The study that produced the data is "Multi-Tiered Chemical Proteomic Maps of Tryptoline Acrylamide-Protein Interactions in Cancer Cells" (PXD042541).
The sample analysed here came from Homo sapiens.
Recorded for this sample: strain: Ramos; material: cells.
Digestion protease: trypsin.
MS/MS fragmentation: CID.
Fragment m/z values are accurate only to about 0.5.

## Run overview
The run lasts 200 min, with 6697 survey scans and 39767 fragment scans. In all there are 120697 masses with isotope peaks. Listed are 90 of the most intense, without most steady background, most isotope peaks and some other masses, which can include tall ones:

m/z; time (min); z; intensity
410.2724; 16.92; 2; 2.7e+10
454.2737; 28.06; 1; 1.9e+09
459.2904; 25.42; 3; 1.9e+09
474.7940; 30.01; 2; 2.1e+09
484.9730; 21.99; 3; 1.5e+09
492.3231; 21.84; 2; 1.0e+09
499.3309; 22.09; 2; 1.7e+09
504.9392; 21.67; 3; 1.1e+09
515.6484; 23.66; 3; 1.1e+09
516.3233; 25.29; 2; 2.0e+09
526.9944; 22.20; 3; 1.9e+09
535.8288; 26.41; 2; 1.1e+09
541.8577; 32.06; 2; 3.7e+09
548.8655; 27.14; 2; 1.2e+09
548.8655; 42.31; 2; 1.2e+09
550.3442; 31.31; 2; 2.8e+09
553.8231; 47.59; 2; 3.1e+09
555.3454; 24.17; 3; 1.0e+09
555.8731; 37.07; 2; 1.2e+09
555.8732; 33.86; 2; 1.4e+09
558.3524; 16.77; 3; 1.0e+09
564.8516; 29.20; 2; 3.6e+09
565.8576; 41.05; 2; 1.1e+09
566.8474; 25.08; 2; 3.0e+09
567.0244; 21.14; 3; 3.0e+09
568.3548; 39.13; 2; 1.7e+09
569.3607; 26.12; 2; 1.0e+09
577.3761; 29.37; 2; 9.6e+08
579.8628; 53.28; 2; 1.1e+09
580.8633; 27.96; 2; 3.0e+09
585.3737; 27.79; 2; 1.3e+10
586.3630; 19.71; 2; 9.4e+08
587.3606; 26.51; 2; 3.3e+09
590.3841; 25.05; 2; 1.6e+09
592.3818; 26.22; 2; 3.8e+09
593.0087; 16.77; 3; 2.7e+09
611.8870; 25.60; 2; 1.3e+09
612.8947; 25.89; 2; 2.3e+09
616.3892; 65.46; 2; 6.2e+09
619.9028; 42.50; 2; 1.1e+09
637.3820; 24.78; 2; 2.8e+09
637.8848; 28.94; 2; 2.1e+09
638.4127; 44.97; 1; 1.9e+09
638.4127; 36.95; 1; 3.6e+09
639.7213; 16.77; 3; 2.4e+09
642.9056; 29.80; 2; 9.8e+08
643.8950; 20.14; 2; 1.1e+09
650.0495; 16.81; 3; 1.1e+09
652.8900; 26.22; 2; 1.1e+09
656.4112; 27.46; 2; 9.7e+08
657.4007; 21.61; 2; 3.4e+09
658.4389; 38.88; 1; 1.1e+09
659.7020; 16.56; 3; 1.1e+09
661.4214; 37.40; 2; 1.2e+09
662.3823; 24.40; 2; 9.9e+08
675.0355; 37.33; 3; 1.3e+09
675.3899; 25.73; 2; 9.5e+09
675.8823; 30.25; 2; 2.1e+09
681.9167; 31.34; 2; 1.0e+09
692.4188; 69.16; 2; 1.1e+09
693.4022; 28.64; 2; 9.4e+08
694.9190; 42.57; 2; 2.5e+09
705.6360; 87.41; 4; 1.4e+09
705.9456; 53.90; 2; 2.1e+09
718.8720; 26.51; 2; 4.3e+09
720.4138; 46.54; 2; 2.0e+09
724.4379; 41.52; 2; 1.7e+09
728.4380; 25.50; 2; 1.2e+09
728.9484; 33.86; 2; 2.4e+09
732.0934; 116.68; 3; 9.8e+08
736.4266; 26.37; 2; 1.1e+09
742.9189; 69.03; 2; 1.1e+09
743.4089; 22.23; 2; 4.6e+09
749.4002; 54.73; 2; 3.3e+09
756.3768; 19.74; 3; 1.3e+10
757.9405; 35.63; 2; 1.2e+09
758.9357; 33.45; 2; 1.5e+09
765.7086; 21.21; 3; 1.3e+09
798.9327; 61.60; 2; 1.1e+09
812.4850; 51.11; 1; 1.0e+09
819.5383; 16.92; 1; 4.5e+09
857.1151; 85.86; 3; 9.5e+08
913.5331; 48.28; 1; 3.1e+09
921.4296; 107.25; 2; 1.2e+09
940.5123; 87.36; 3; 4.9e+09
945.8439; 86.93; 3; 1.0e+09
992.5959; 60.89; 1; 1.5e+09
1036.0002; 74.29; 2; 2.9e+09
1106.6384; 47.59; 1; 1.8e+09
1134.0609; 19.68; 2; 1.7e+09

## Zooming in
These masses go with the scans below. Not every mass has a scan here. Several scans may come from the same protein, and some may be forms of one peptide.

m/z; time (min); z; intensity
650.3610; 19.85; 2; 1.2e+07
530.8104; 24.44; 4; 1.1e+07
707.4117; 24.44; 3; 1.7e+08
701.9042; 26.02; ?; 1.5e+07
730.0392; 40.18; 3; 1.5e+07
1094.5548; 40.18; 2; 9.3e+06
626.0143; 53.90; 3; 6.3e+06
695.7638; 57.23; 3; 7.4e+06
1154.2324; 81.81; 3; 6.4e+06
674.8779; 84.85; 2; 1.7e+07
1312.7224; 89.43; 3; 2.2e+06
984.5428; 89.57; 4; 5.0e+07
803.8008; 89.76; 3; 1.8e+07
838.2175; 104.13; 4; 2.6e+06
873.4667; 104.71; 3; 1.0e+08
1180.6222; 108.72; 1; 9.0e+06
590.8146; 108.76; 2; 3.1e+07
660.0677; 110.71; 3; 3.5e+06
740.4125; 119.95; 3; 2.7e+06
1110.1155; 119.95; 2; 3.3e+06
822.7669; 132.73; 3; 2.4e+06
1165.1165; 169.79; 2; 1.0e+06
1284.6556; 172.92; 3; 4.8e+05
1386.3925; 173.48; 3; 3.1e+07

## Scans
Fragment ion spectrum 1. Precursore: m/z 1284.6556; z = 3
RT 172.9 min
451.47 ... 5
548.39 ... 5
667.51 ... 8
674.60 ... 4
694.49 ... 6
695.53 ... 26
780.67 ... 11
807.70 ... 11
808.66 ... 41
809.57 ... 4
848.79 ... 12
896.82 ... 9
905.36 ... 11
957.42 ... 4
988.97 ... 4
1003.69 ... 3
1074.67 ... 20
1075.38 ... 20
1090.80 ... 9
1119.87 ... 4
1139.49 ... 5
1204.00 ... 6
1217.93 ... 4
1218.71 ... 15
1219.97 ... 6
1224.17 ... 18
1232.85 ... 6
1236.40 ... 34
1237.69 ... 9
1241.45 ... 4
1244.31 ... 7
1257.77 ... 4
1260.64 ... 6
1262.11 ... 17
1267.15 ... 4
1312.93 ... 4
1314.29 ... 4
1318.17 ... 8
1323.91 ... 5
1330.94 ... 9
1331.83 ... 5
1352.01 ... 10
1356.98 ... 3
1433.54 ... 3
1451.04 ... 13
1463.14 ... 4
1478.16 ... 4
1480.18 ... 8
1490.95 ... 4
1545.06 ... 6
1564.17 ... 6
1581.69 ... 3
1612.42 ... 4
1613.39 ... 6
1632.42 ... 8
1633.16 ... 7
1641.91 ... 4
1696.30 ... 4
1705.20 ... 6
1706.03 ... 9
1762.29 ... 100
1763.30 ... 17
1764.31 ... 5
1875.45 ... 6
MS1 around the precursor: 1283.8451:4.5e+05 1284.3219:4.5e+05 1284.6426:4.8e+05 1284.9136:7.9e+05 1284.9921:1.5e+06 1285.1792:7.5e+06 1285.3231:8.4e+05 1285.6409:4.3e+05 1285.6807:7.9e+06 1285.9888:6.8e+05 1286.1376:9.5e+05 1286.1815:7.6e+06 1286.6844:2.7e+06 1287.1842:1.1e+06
Top candidate: SELLFPSDVQTLSTGEPLELPELGC[Carbamidomethyl]VEMTDLK[TMTpro]
Assignment confidence: 0.70
Source protein: Condensin complex subunit 2 (NCAPH, Q15003), if the peptide is right
Fragment annotation:
| m/z | ion |
|---|---|
| 451.47 | y1 +K[TMTpro] |
| 780.67 | y4 +TDL |
| 848.79 | y12²⁺ |
| 1074.67 | y16²⁺ |
| 1262.11 | y20²⁺ |
| 1318.17 | y21²⁺ +L |
| 1762.29 | y29²⁺ |
| 1330.94 | b12 |
| 1581.69 | y11-NH3 |
| 1696.30 | y28-H2O²⁺ |
| 1331.83 | b12 13C |

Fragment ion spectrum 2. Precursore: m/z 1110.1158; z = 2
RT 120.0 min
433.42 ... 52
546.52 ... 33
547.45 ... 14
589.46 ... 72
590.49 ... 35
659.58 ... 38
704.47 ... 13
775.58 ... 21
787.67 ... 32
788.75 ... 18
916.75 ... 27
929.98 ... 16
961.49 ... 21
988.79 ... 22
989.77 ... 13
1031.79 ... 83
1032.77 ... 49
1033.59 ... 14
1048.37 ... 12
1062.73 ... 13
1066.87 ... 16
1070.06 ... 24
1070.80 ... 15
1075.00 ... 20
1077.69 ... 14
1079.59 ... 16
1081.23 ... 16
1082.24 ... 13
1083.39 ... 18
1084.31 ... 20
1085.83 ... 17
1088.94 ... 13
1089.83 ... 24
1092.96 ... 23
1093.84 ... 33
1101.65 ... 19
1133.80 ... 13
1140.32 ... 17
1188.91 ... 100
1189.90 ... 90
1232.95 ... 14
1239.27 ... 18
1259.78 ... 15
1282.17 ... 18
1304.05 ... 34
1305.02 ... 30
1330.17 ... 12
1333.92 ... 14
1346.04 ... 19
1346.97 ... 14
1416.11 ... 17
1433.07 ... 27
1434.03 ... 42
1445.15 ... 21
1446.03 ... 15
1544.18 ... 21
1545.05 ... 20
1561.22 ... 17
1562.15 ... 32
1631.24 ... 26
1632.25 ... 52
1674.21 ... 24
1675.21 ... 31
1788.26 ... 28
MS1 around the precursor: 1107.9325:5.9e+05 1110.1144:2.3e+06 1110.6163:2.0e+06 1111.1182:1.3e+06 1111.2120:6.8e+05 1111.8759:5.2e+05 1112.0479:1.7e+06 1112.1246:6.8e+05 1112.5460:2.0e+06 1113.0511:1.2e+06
Top candidate: [TMTpro]-QLLQEDSLNVADLTSLR
Assignment confidence: 0.99
Source protein: Proteasome activator complex subunit 2 (PSME2, Q9UL46)
Fragment annotation:
| m/z | ion |
|---|---|
| 589.46 | y5 |
| 704.47 | y6 +D |
| 775.58 | y7 +A |
| 988.79 | y9 +NV |
| 1188.91 | y11 +SL |
| 1304.05 | y12 +D |
| 1433.07 | y13 +E |
| 1561.22 | y14 +Q |
| 1674.21 | y15 +L |
| 433.42 | b1 +[TMTpro]-Q |
| 546.52 | b2 +L |
| 659.58 | b3 +L |
| 787.67 | b4 +Q |
| 916.75 | b5 +E |
| 1031.79 | b6 +D |
| 1346.04 | b9 +SLN |
| 1445.15 | b10 +V |
| 1631.24 | b12 +AD |
| 547.45 | b2 13C |
| 590.49 | y5 13C |
| 788.75 | b4 13C |
| 989.77 | y9 13C |
| 1032.77 | b6 13C |
| 1189.90 | y11 13C |
| 1305.02 | y12 13C |
| 1346.97 | b9 13C |
| 1446.03 | b10 13C |
| 1675.21 | y15 13C |

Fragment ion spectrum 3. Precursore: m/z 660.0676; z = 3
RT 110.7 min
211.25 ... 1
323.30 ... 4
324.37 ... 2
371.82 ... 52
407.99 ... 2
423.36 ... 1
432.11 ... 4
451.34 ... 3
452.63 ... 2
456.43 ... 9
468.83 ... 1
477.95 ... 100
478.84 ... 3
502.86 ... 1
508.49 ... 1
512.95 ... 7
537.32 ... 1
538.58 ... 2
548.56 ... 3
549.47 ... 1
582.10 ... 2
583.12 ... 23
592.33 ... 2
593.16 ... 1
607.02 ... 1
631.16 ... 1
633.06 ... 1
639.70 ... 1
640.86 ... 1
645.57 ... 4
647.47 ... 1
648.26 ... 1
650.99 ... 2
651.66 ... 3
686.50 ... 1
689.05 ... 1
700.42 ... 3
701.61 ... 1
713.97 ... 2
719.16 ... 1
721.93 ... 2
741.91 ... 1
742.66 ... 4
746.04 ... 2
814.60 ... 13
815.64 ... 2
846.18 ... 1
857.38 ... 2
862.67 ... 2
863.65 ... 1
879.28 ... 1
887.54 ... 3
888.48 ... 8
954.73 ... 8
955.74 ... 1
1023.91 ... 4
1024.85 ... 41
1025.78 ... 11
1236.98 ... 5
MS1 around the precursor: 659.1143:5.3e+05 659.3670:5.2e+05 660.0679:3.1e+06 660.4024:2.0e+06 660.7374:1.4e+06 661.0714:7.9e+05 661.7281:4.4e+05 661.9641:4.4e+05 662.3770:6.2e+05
Top candidate: [TMTpro]-APLDIPIPDPPPK[TMTpro]
Assignment confidence: 0.99
Source protein: Proteasome activator complex subunit 2 (PSME2, Q9UL46)
Fragment annotation:
| m/z | ion |
|---|---|
| 451.34 | y1 +K[TMTpro] |
| 548.56 | y2 +P |
| 645.57 | y3 +P |
| 323.30 | y3²⁺ |
| 742.66 | y4 +P |
| 371.82 | y4²⁺ |
| 954.73 | y6 +PD |
| 477.95 | y6²⁺ |
| 583.12 | y8²⁺ +PI |
| 814.60 | b5 |
| 456.43 | b6²⁺ +P |
| 1024.85 | b7 +I |
| 512.95 | b7²⁺ |
| 1236.98 | b9 +PD |
| 549.47 | y2 13C |
| 815.64 | b5 13C |
| 955.74 | y6 13C |
| 1025.78 | b7 13C |

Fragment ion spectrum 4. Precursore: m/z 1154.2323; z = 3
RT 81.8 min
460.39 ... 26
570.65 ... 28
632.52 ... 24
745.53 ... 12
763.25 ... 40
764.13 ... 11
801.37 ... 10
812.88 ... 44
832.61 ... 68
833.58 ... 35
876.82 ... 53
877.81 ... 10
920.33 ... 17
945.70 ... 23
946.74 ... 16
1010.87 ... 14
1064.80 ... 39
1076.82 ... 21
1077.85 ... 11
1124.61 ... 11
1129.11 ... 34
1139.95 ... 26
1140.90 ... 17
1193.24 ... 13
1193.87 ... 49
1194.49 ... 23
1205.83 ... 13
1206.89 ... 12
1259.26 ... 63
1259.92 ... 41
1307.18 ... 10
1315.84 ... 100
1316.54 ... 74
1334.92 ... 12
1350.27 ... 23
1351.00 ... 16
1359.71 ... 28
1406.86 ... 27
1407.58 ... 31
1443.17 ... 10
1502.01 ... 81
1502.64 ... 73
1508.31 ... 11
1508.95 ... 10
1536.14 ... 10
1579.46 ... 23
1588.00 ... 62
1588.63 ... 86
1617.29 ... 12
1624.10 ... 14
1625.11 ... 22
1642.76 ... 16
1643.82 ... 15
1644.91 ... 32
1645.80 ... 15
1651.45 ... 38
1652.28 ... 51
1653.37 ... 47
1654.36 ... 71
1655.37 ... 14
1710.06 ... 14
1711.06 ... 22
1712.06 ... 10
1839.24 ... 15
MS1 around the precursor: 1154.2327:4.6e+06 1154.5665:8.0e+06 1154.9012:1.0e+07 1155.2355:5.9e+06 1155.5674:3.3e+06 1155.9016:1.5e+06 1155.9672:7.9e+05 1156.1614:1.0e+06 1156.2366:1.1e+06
Top candidate: [TMTpro]-SWK[TMTpro]EPC[Carbamidomethyl]QVQSC[Carbamidomethyl]QEEMISLGDGDIR
Assignment confidence: 0.99
Source protein: Condensin complex subunit 2 (NCAPH, Q15003)
Fragment annotation:
| m/z | ion |
|---|---|
| 460.39 | y4 |
| 632.52 | y6 +GD |
| 745.53 | y7 +L |
| 832.61 | y8 +S |
| 945.70 | y9 +I |
| 1205.83 | y11 +EM |
| 1010.87 | b3 +[TMTpro]-SWK[TMTpro] |
| 570.65 | b4²⁺ +E |
| 763.25 | b7²⁺ +PC[Carbamidomethyl]Q |
| 1624.10 | b8 +V |
| 812.88 | b8²⁺ |
| 876.82 | b9²⁺ +Q |
| 920.33 | b10²⁺ +S |
| 1193.24 | b14²⁺ |
| 833.58 | y8 13C |
| 946.74 | y9 13C |

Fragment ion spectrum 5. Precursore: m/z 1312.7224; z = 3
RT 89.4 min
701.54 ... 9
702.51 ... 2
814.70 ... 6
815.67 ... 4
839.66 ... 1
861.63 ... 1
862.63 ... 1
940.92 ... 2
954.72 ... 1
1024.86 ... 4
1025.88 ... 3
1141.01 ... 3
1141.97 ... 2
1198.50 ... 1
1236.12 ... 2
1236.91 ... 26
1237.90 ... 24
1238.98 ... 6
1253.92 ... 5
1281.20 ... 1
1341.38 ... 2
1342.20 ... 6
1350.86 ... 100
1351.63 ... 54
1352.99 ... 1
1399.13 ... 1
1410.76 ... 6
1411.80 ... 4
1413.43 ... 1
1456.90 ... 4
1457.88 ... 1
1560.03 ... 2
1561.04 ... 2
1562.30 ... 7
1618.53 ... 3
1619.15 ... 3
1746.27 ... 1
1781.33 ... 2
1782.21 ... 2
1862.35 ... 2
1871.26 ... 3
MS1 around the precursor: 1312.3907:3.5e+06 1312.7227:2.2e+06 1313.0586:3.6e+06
Relative to scan 3, this peptide measures about 1957.96 Da heavier. The peaks in common include scan 3's b5, b7 and b9. Shifted by that mass, divided by the ion's charge: that scan's y4²⁺ to 1350.86 (y15²⁺ here), y6²⁺ to 1456.90 (y17²⁺ here), y8²⁺ to 1562.30 (y19²⁺ here).
Top candidate: [TMTpro]-APLDIPIPDPPPK[TMTpro]DDEMETDK[TMTpro]Q[Deamidated]EK[TMTpro]
Assignment confidence: 0.75
Source protein: Proteasome activator complex subunit 2 (PSME2, Q9UL46), if the peptide is right
Fragment annotation:
| m/z | ion |
|---|---|
| 1253.92 | y13²⁺ |
| 1350.86 | y15²⁺ +PP |
| 1456.90 | y17²⁺ +PD |
| 1562.30 | y19²⁺ +PI |
| 1618.53 | y20²⁺ +I |
| 1781.33 | y23²⁺ +PLD |
| 701.54 | b4 |
| 814.70 | b5 +I |
| 1024.86 | b7 +PI |
| 1236.91 | b9 +PD |
| 702.51 | b4 13C |
| 815.67 | b5 13C |
| 1025.88 | b7 13C |
| 1237.90 | b9 13C |

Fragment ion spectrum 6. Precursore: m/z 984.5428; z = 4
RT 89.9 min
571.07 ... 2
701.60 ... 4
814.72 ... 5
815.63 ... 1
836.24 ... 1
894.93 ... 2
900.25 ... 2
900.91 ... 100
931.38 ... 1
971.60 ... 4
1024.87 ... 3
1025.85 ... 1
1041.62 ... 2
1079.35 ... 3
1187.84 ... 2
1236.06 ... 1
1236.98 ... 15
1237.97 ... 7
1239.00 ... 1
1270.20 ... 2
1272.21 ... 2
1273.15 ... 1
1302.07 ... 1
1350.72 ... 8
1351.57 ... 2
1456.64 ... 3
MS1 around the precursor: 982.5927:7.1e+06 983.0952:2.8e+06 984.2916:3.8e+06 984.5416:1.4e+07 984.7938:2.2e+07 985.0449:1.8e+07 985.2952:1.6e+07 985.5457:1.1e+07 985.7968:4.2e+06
Against scan 3, the neutral mass is about 1956.96 Da heavier. Recurring here: scan 3's b5, b7 and b9. Shifted by that mass, divided by the ion's charge: scan 3's y4²⁺ to 1350.72 (y15²⁺ here), y6²⁺ to 1456.64 (y17²⁺ here).
Top candidate: [TMTpro]-APLDIPIPDPPPK[TMTpro]DDEMETDK[TMTpro]QEK[TMTpro]
Assignment confidence: 0.90
Source protein: Proteasome activator complex subunit 2 (PSME2, Q9UL46)
Fragment annotation:
| m/z | ion |
|---|---|
| 571.07 | y4²⁺ |
| 1350.72 | y15²⁺ |
| 900.91 | y15³⁺ |
| 1456.64 | y17²⁺ +PD |
| 1041.62 | y19³⁺ +PI |
| 1079.35 | y20³⁺ +I |
| 701.60 | b4 |
| 814.72 | b5 +I |
| 1024.87 | b7 +PI |
| 1236.98 | b9 +PD |
| 815.63 | b5 13C |
| 1025.85 | b7 13C |

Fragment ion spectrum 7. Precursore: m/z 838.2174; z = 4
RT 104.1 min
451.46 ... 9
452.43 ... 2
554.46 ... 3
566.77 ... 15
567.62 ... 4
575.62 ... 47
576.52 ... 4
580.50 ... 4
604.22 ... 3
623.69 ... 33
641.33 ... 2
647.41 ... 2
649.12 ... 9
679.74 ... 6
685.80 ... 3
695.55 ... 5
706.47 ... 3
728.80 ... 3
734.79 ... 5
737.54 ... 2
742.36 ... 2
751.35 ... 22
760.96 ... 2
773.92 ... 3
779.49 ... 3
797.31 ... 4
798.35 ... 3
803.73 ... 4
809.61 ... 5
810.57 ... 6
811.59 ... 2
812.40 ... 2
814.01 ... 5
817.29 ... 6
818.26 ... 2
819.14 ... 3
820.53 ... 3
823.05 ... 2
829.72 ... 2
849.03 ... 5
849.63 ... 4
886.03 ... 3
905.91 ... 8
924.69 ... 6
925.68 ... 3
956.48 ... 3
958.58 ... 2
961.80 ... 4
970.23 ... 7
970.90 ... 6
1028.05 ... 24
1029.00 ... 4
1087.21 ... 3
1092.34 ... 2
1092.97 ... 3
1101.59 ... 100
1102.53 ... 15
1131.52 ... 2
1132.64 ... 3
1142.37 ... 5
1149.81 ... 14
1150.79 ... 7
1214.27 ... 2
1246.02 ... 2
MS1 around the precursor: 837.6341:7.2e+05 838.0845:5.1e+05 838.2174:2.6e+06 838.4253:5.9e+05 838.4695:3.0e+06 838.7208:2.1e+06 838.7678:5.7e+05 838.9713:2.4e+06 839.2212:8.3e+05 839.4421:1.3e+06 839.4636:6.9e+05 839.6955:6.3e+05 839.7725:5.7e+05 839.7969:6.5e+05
Top candidate: [TMTpro]-K[TMTpro]APLNIPGTPVLEDFPQNDDEK[TMTpro]
Assignment confidence: 0.99
Source protein: Condensin complex subunit 2 (NCAPH, Q15003)
Fragment annotation:
| m/z | ion |
|---|---|
| 451.46 | y1 +K[TMTpro] |
| 580.50 | y2 +E |
| 695.55 | y3 +D |
| 810.57 | y4 +D |
| 924.69 | y5 +N |
| 575.62 | y7²⁺ +PQ |
| 649.12 | y8²⁺ +F |
| 1246.02 | b6 |
| 623.69 | b6²⁺ |
| 751.35 | b9²⁺ +PGT |
| 970.23 | b13²⁺ |
| 1028.05 | b14²⁺ +D |
| 1101.59 | b15²⁺ +F |
| 905.91 | b12²⁺ or b3 |
| 1149.81 | y7 or b16²⁺ |
| 452.43 | y1 13C |
| 811.59 | y4 13C |

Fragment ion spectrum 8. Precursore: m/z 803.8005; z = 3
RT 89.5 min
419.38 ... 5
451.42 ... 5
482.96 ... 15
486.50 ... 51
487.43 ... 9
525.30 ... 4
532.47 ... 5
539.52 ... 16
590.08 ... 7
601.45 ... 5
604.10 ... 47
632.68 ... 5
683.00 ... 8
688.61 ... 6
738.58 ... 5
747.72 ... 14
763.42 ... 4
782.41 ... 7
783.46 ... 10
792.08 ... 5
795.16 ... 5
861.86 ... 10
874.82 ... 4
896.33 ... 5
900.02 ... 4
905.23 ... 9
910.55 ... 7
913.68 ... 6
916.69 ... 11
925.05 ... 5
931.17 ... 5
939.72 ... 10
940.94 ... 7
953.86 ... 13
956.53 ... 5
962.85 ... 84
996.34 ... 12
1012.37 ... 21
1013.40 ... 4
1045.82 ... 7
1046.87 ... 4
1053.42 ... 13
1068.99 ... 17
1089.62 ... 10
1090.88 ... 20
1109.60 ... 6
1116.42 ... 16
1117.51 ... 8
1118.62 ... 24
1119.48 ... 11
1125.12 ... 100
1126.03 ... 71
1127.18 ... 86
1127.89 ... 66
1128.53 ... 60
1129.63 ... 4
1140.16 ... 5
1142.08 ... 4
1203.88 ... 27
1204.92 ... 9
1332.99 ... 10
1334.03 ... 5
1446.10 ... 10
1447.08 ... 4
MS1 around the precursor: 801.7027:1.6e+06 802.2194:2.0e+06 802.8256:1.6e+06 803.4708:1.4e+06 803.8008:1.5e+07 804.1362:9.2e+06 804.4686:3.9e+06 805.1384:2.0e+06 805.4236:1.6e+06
Top candidate: [TMTpro]-NLK[TMTpro]LEGTEDLSDVLVR
Assignment confidence: 0.99
Source protein: Condensin complex subunit 2 (NCAPH, Q15003)
Fragment annotation:
| m/z | ion |
|---|---|
| 486.50 | y4 |
| 601.45 | y5 +D |
| 688.61 | y6 +S |
| 916.69 | y8 +DL |
| 1045.82 | y9 +E |
| 1203.88 | y11 +GT |
| 1332.99 | y12 +E |
| 1446.10 | y13 +L |
| 939.72 | y14²⁺ +K[TMTpro] |
| 996.34 | y15²⁺ +L |
| 419.38 | b1 +[TMTpro]-N |
| 532.47 | b2 +L |
| 482.96 | b3²⁺ +K[TMTpro] |
| 539.52 | b4²⁺ +L |
| 604.10 | b5²⁺ +E |
| 632.68 | b6²⁺ +G |
| 747.72 | b8²⁺ +TE |
| 861.86 | b10²⁺ +DL |
| 905.23 | b11²⁺ +S |
| 962.85 | b12²⁺ +D |
| 1012.37 | b13²⁺ +V |
| 1068.99 | b14²⁺ +L |
| 1118.62 | b15²⁺ +V |
| 783.46 | y7-H2O |
| 738.58 | b8-H2O²⁺ |
| 896.33 | b11-H2O²⁺ |
| 953.86 | b12-H2O²⁺ |
| 487.43 | y4 13C |
| 1046.87 | y9 13C |
| 1204.92 | y11 13C |
| 1334.03 | y12 13C |
| 1447.08 | y13 13C |

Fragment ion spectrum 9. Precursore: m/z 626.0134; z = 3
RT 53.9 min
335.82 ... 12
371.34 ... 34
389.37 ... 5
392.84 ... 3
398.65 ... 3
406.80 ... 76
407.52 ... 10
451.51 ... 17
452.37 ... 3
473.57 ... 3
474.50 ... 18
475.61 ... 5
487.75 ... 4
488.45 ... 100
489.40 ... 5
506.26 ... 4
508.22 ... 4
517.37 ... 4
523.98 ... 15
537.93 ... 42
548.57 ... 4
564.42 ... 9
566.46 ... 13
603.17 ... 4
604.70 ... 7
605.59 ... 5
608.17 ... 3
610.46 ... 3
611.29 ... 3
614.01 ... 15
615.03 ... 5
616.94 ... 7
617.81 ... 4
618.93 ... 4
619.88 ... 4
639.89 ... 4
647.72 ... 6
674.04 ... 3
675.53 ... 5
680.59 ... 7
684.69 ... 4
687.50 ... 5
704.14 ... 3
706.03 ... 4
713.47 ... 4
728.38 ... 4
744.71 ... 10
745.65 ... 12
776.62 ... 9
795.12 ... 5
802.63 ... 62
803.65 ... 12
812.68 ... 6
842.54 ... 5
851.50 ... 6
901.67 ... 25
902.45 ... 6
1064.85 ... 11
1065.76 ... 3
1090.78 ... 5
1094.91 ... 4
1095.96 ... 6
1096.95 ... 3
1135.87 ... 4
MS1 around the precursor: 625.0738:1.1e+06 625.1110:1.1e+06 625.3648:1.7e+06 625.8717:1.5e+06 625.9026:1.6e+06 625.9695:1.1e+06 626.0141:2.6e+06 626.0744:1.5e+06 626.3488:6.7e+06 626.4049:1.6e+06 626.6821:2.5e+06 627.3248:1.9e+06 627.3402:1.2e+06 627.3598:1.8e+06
Top candidate: [TMTpro]-LHDAAYVGDLQTLR
Assignment confidence: 0.99
Source protein: Ankyrin repeat and SOCS box protein 1 (ASB1, Q9Y576)
Fragment annotation:
| m/z | ion |
|---|---|
| 389.37 | y3 +TLR |
| 745.65 | y6 +DLQ |
| 802.63 | y7 +G |
| 901.67 | y8 +V |
| 451.51 | y8²⁺ |
| 1064.85 | y9 +Y |
| 1135.87 | y10 +A |
| 335.82 | b3²⁺ +[TMTpro]-LHD |
| 371.34 | b4²⁺ +A |
| 812.68 | b5 +A |
| 406.80 | b5²⁺ |
| 488.45 | b6²⁺ +Y |
| 537.93 | b7²⁺ +V |
| 566.46 | b8²⁺ +G |
| 680.59 | b10²⁺ +DL |
| 744.71 | b11²⁺ +Q |
| 795.12 | b12²⁺ +T |
| 523.98 | y9-H2O²⁺ |
| 803.65 | y7 13C |
| 1065.76 | y9 13C |

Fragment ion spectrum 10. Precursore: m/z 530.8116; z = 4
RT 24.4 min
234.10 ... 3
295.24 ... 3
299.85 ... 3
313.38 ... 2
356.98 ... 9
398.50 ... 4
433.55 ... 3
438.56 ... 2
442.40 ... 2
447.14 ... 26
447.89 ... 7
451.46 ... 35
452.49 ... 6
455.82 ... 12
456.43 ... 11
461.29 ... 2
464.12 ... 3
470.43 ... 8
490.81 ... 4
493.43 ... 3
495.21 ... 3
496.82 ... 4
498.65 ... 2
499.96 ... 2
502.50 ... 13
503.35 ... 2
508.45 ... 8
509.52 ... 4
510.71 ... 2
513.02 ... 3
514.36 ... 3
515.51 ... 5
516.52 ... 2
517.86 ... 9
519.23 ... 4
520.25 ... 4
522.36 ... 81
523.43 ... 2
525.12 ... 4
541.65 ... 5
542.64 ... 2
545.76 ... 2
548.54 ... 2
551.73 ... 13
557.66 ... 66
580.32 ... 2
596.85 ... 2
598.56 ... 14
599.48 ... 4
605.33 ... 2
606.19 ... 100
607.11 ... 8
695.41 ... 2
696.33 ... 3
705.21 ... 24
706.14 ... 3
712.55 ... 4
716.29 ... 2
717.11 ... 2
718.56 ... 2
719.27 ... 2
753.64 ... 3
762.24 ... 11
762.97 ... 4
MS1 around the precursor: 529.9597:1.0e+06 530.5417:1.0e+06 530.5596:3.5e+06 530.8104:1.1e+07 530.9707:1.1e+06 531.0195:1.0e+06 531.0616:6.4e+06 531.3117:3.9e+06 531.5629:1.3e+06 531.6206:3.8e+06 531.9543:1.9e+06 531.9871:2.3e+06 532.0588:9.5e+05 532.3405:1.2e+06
Top candidate: [TMTpro]-QK[TMTpro]DTEPTNFK[TMTpro]
Assignment confidence: 0.95
Source protein: Condensin complex subunit 2 (NCAPH, Q15003)
Fragment annotation:
| m/z | ion |
|---|---|
| 451.46 | y1 +K[TMTpro] |
| 598.56 | y2 +F |
| 712.55 | y3 +N |
| 356.98 | y3²⁺ |
| 455.82 | y5²⁺ +PT |
| 606.19 | b5²⁺ |
| 705.21 | b7²⁺ +PT |
| 762.24 | b8²⁺ +N |
| 447.14 | y5-H2O²⁺ |
| 452.49 | y1 13C |
| 599.48 | y2 13C |

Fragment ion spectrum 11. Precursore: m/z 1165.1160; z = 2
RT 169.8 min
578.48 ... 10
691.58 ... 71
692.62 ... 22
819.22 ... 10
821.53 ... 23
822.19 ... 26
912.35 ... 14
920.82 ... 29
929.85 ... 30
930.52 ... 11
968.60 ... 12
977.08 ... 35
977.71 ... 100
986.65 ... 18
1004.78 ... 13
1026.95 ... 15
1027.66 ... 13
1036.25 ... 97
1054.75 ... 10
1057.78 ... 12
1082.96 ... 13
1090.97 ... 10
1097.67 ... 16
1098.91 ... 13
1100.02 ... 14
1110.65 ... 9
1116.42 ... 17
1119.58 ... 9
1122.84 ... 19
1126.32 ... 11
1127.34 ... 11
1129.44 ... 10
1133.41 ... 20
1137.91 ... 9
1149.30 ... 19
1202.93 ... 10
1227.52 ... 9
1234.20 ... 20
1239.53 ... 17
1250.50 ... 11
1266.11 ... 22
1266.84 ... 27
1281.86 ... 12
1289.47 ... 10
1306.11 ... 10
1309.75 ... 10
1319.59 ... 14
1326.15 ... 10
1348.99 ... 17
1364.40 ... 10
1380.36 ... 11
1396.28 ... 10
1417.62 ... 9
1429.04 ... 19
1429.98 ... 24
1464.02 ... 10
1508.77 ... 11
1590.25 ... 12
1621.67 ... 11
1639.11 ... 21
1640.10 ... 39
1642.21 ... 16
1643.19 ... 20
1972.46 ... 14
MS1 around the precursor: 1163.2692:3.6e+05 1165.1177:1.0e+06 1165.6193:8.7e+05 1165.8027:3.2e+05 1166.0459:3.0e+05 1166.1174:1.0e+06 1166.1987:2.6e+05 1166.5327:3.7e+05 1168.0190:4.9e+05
Top candidate: [TMTpro]-ATTLPTDFNYNVDTLVQL
Assignment confidence: 0.55
Source protein: Condensin complex subunit 2 (NCAPH, Q15003), if the peptide is right
Fragment annotation:
| m/z | ion |
|---|---|
| 1326.15 | y11 |
| 1639.11 | y14 +PTD |
| 578.48 | b3 +[TMTpro]-ATT |
| 691.58 | b4 +L |
| 1004.78 | b7 +PTD |
| 1266.11 | b9 +FN |
| 1429.04 | b10 +Y |
| 1642.21 | b12 +NV |
| 986.65 | b7-H2O |
| 692.62 | b4 13C |
| 1643.19 | b12 13C |

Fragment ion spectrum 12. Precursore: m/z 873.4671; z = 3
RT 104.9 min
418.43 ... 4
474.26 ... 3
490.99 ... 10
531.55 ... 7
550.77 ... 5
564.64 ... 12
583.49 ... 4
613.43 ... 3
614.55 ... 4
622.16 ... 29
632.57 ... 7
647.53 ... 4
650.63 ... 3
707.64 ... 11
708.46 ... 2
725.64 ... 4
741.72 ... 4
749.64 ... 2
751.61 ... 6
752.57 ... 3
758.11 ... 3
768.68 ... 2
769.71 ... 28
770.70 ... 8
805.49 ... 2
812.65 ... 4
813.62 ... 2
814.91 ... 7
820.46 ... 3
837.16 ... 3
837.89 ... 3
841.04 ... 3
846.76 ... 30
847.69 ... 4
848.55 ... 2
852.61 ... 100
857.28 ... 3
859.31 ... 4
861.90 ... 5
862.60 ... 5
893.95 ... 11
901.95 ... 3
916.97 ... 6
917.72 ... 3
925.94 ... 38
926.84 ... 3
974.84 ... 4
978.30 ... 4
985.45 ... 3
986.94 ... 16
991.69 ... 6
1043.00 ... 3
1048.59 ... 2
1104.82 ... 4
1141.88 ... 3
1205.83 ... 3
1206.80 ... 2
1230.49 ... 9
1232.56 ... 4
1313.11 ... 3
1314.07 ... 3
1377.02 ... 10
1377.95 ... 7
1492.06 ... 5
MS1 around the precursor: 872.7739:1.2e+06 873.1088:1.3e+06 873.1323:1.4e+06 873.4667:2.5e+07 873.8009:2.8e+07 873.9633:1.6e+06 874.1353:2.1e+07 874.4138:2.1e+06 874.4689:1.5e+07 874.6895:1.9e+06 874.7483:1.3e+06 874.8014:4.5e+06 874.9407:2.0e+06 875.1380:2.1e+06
Top candidate: none found

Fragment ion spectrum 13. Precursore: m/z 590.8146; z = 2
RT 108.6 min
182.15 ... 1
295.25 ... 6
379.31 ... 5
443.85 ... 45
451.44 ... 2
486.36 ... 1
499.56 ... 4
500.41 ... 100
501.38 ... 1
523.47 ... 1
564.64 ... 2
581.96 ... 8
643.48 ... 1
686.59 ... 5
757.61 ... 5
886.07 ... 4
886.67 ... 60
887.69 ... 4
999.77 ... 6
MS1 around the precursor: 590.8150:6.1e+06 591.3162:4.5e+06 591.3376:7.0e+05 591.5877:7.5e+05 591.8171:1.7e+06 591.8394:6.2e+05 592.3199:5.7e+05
Top candidate: [TMTpro]-AFYAELY
Assignment confidence: 0.99
Source protein: Proteasome activator complex subunit 2 (PSME2, Q9UL46)
Fragment annotation:
| m/z | ion |
|---|---|
| 182.15 | y1 +Y |
| 295.25 | y2 +L |
| 523.47 | b2 +[TMTpro]-AF |
| 686.59 | b3 +Y |
| 757.61 | b4 +A |
| 886.67 | b5 +E |
| 999.77 | b6 +L |
| 581.96 | prec-H2O²⁺ |
| 887.69 | b5 13C |

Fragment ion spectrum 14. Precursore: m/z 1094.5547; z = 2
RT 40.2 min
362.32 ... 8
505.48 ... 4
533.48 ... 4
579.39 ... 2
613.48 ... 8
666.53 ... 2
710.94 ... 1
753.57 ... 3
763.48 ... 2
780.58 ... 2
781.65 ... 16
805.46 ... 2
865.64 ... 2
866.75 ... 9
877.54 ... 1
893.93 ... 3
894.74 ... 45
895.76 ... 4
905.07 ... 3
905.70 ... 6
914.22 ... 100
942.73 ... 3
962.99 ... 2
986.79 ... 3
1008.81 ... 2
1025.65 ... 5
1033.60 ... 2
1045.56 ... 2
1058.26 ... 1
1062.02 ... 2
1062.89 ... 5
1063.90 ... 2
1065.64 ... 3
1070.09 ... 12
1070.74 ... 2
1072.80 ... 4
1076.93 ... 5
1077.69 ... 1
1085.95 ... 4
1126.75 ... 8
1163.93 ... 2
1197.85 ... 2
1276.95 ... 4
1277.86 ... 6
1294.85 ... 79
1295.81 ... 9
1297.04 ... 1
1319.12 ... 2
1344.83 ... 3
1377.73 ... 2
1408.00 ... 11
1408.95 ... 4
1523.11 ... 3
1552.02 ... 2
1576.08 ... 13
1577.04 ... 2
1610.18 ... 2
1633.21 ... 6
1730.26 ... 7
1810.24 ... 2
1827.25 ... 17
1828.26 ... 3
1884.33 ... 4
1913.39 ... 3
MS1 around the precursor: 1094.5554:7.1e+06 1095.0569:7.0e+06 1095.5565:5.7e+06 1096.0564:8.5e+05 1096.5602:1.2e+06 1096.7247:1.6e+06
Top candidate: [TMTpro]-GPPGPALPATMNNSSSETR
Assignment confidence: 0.99
Source protein: Condensin complex subunit 2 (NCAPH, Q15003)
Fragment annotation:
| m/z | ion |
|---|---|
| 666.53 | y6 |
| 780.58 | y7 +N |
| 1025.65 | y9 +MN |
| 1126.75 | y10 +T |
| 1197.85 | y11 +A |
| 1294.85 | y12 +P |
| 1408.00 | y13 +L |
| 1576.08 | y15 +PA |
| 1633.21 | y16 +G |
| 1730.26 | y17 +P |
| 865.64 | y17²⁺ |
| 1827.25 | y18 +P |
| 914.22 | y18²⁺ |
| 362.32 | b1 +[TMTpro]-G |
| 613.48 | b4 +PPG |
| 781.65 | b6 +PA |
| 1062.89 | b9 +LPA |
| 1163.93 | b10 +T |
| 1523.11 | b13 +MNN |
| 1610.18 | b14 +S |
| 1913.39 | b17 +SSE |
| 1810.24 | y18-NH3 |
| 753.57 | a6 |
| 866.75 | a7 |
| 894.74 | y8 or b7 |
| 1085.95 | prec-H2O²⁺ |
| 1063.90 | b9 13C |
| 1295.81 | y12 13C |
| 1577.04 | y15 13C |
| 1828.26 | y18 13C |

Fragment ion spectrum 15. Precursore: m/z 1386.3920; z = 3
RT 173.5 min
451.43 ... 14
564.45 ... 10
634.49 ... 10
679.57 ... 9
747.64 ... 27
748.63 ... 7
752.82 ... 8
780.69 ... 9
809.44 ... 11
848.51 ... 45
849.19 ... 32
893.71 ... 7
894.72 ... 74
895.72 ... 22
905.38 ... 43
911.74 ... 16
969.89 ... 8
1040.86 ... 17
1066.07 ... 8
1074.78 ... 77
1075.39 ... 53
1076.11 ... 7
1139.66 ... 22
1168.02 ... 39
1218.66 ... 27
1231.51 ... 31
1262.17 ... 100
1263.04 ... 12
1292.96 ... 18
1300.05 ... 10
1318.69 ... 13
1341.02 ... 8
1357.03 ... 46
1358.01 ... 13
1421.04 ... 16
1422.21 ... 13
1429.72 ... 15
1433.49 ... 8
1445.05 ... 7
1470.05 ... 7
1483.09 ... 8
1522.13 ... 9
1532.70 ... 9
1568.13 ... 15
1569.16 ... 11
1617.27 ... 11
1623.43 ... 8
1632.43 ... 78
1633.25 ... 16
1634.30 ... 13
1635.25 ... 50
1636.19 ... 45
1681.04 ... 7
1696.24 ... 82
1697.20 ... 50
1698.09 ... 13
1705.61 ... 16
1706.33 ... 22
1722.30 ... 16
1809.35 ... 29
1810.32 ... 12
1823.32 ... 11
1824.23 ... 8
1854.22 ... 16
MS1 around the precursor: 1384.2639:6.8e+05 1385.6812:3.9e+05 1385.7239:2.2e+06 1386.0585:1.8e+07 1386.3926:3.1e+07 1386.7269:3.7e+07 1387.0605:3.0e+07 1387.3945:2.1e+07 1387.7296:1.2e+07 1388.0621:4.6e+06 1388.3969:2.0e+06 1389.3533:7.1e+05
Top candidate: unknown

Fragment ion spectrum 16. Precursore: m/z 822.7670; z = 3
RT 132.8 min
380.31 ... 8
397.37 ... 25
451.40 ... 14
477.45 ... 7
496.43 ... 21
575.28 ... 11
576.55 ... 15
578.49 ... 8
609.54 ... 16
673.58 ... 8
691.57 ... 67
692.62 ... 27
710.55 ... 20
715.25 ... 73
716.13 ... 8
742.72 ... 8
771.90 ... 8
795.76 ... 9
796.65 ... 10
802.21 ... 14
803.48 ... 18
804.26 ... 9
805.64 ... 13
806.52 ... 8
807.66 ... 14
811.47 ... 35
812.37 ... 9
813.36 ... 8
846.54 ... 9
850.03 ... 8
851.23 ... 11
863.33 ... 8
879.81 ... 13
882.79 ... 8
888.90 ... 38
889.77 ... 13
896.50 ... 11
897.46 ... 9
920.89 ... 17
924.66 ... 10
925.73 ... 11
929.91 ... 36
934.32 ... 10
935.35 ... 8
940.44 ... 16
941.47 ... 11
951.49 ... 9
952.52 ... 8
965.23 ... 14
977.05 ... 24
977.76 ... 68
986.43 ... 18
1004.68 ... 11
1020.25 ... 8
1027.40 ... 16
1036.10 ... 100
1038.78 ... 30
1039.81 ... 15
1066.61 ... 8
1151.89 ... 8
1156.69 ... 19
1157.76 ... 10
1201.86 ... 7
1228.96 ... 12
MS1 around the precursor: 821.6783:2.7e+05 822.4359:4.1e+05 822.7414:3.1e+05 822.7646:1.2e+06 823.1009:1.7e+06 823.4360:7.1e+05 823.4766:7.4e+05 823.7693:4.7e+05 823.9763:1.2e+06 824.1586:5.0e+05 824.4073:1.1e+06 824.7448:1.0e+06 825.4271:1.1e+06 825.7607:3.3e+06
Top candidate: [TMTpro]-ATTLPTDFNYNVDTLVQLH
Assignment confidence: 0.99
Source protein: Condensin complex subunit 2 (NCAPH, Q15003)
Fragment annotation:
| m/z | ion |
|---|---|
| 397.37 | y3 +QLH |
| 496.43 | y4 +V |
| 609.54 | y5 +L |
| 710.55 | y6 +T |
| 924.66 | y8 +VD |
| 1038.78 | y9 +N |
| 1201.86 | y10 +Y |
| 888.90 | y15²⁺ |
| 477.45 | b2 +[TMTpro]-AT |
| 578.49 | b3 +T |
| 691.57 | b4 +L |
| 1004.68 | b7 +PTD |
| 1151.89 | b8 +F |
| 715.25 | b10²⁺ +NY |
| 771.90 | b11²⁺ +N |
| 929.91 | b14²⁺ +VDT |
| 380.31 | y3-NH3 |
| 673.58 | b4-H2O |
| 692.62 | b4 13C |
| 1039.81 | y9 13C |

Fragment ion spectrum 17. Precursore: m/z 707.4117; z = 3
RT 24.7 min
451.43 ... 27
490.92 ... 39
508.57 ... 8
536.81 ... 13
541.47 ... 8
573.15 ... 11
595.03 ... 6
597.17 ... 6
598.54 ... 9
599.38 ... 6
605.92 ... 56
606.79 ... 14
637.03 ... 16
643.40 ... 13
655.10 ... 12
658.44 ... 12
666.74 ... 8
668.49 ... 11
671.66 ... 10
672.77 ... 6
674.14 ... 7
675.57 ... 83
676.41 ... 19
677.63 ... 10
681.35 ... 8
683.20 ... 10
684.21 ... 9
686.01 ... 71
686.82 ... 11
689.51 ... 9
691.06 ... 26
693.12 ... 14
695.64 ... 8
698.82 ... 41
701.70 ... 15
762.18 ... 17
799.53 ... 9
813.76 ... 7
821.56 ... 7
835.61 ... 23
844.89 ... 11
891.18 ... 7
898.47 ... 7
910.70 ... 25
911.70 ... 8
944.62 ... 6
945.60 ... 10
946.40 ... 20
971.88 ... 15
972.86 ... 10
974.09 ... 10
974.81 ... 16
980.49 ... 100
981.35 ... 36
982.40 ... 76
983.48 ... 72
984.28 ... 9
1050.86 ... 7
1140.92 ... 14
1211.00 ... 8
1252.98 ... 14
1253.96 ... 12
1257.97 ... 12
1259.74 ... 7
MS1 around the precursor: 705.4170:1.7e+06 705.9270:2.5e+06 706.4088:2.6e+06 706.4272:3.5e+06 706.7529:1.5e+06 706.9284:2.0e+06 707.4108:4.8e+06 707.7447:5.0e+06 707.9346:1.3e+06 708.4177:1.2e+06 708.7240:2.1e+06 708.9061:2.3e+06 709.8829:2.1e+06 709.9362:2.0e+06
The same neutral mass as scan 10, at another charge and at about the same time. Shared peaks include that scan's b5²⁺, b8²⁺, y1 and y2.
Top candidate: [TMTpro]-QK[TMTpro]DTEPTNFK[TMTpro]
Assignment confidence: 0.98
Source protein: Condensin complex subunit 2 (NCAPH, Q15003)
Fragment annotation:
| m/z | ion |
|---|---|
| 451.43 | y1 +K[TMTpro] |
| 598.54 | y2 +F |
| 813.76 | y4 +TN |
| 910.70 | y5 +P |
| 1140.92 | y7 +TE |
| 844.89 | y9²⁺ +K[TMTpro]D |
| 980.49 | b3 +[TMTpro]-QK[TMTpro]D |
| 490.92 | b3²⁺ |
| 541.47 | b4²⁺ +T |
| 1211.00 | b5 +E |
| 605.92 | b5²⁺ |
| 762.18 | b8²⁺ +PTN |
| 597.17 | b5-H2O²⁺ |
| 835.61 | b9²⁺ or y9-H2O²⁺ |
| 701.70 | prec-H2O³⁺ |
| 911.70 | y5 13C |
| 981.35 | b3 13C |

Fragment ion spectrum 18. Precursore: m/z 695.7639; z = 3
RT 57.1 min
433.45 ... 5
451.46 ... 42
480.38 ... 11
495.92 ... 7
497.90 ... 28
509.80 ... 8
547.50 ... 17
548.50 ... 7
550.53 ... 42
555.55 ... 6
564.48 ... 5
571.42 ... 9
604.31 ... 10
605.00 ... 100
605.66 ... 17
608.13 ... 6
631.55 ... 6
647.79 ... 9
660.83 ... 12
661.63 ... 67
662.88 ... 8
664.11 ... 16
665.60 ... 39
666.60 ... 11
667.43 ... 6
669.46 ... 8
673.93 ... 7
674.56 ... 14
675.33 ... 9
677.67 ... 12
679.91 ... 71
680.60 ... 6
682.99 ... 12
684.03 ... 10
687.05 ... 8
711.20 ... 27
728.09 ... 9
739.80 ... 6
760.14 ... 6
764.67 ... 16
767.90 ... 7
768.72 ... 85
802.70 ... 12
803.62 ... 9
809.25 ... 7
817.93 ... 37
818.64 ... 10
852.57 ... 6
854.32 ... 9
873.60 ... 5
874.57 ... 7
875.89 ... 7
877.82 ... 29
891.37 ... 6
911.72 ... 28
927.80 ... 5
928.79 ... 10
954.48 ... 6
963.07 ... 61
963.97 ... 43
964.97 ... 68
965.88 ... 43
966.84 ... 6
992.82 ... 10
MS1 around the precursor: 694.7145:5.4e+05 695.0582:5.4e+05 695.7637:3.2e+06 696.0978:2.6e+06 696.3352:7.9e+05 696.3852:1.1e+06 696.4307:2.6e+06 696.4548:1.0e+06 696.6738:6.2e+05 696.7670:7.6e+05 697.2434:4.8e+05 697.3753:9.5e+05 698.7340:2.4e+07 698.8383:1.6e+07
Top candidate: [TMTpro]-K[TMTpro]GAEVDLVDVK[TMTpro]
Assignment confidence: 0.99
Source protein: Ankyrin repeat and SOCS box protein 1 (ASB1, Q9Y576)
Fragment annotation:
| m/z | ion |
|---|---|
| 451.46 | y1 +K[TMTpro] |
| 550.53 | y2 +V |
| 665.60 | y3 +D |
| 764.67 | y4 +V |
| 877.82 | y5 +L |
| 992.82 | y6 +D |
| 497.90 | b4²⁺ |
| 547.50 | b5²⁺ +V |
| 605.00 | b6²⁺ +D |
| 661.63 | b7²⁺ +L |
| 711.20 | b8²⁺ +V |
| 768.72 | b9²⁺ +D |
| 817.93 | b10²⁺ +V |
| 666.60 | y3 13C |

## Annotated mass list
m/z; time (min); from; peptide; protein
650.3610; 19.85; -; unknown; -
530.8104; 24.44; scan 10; [TMTpro]-QK[TMTpro]DTEPTNFK[TMTpro]; NCAPH
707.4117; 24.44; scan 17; [TMTpro]-QK[TMTpro]DTEPTNFK[TMTpro]; NCAPH
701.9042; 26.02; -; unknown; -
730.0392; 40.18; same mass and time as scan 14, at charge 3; [TMTpro]-GPPGPALPATMNNSSSETR; NCAPH
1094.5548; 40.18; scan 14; [TMTpro]-GPPGPALPATMNNSSSETR; NCAPH
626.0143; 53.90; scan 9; [TMTpro]-LHDAAYVGDLQTLR; ASB1
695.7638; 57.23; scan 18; [TMTpro]-K[TMTpro]GAEVDLVDVK[TMTpro]; ASB1
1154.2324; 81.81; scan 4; [TMTpro]-SWK[TMTpro]EPC[Carbamidomethyl]QVQSC[Carbamidomethyl]QEEMISLGDGDIR; NCAPH
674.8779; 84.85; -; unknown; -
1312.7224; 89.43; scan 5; [TMTpro]-APLDIPIPDPPPK[TMTpro]DDEMETDK[TMTpro]Q[Deamidated]EK[TMTpro] (uncertain); PSME2, if the peptide is right
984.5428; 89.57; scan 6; [TMTpro]-APLDIPIPDPPPK[TMTpro]DDEMETDK[TMTpro]QEK[TMTpro]; PSME2
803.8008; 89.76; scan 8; [TMTpro]-NLK[TMTpro]LEGTEDLSDVLVR; NCAPH
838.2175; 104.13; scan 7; [TMTpro]-K[TMTpro]APLNIPGTPVLEDFPQNDDEK[TMTpro]; NCAPH
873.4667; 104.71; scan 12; unknown; -
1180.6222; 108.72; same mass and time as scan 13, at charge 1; [TMTpro]-AFYAELY; PSME2
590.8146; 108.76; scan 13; [TMTpro]-AFYAELY; PSME2
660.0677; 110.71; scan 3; [TMTpro]-APLDIPIPDPPPK[TMTpro]; PSME2
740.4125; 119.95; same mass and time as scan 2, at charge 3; [TMTpro]-QLLQEDSLNVADLTSLR; PSME2
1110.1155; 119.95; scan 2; [TMTpro]-QLLQEDSLNVADLTSLR; PSME2
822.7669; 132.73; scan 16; [TMTpro]-ATTLPTDFNYNVDTLVQLH; NCAPH
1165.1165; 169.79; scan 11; [TMTpro]-ATTLPTDFNYNVDTLVQL (uncertain); NCAPH, if the peptide is right
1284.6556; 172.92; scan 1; SELLFPSDVQTLSTGEPLELPELGC[Carbamidomethyl]VEMTDLK[TMTpro] (uncertain); NCAPH, if the peptide is right
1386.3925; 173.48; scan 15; unknown; -

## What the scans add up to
- Scans 2, 3, 6 and 13: 4 peptides of Proteasome activator complex subunit 2 (PSME2, Q9UL46). These scans cover residues 45-85 and 211-217 of its 239 residues. Scan 5 may belong here too.
- Scans 4, 7, 8, 10, 14, 16 and 17: 6 peptides of Condensin complex subunit 2 (NCAPH, Q15003). These scans cover residues 2-20, 41-62, 143-152, 392-415, 505-523 and 723-738 of its 741 residues. Scans 1 and 11 may belong here too.
- Scans 9 and 18: 2 peptides of Ankyrin repeat and SOCS box protein 1 (ASB1, Q9Y576). These scans cover residues 41-54 and 100-110 of its 335 residues.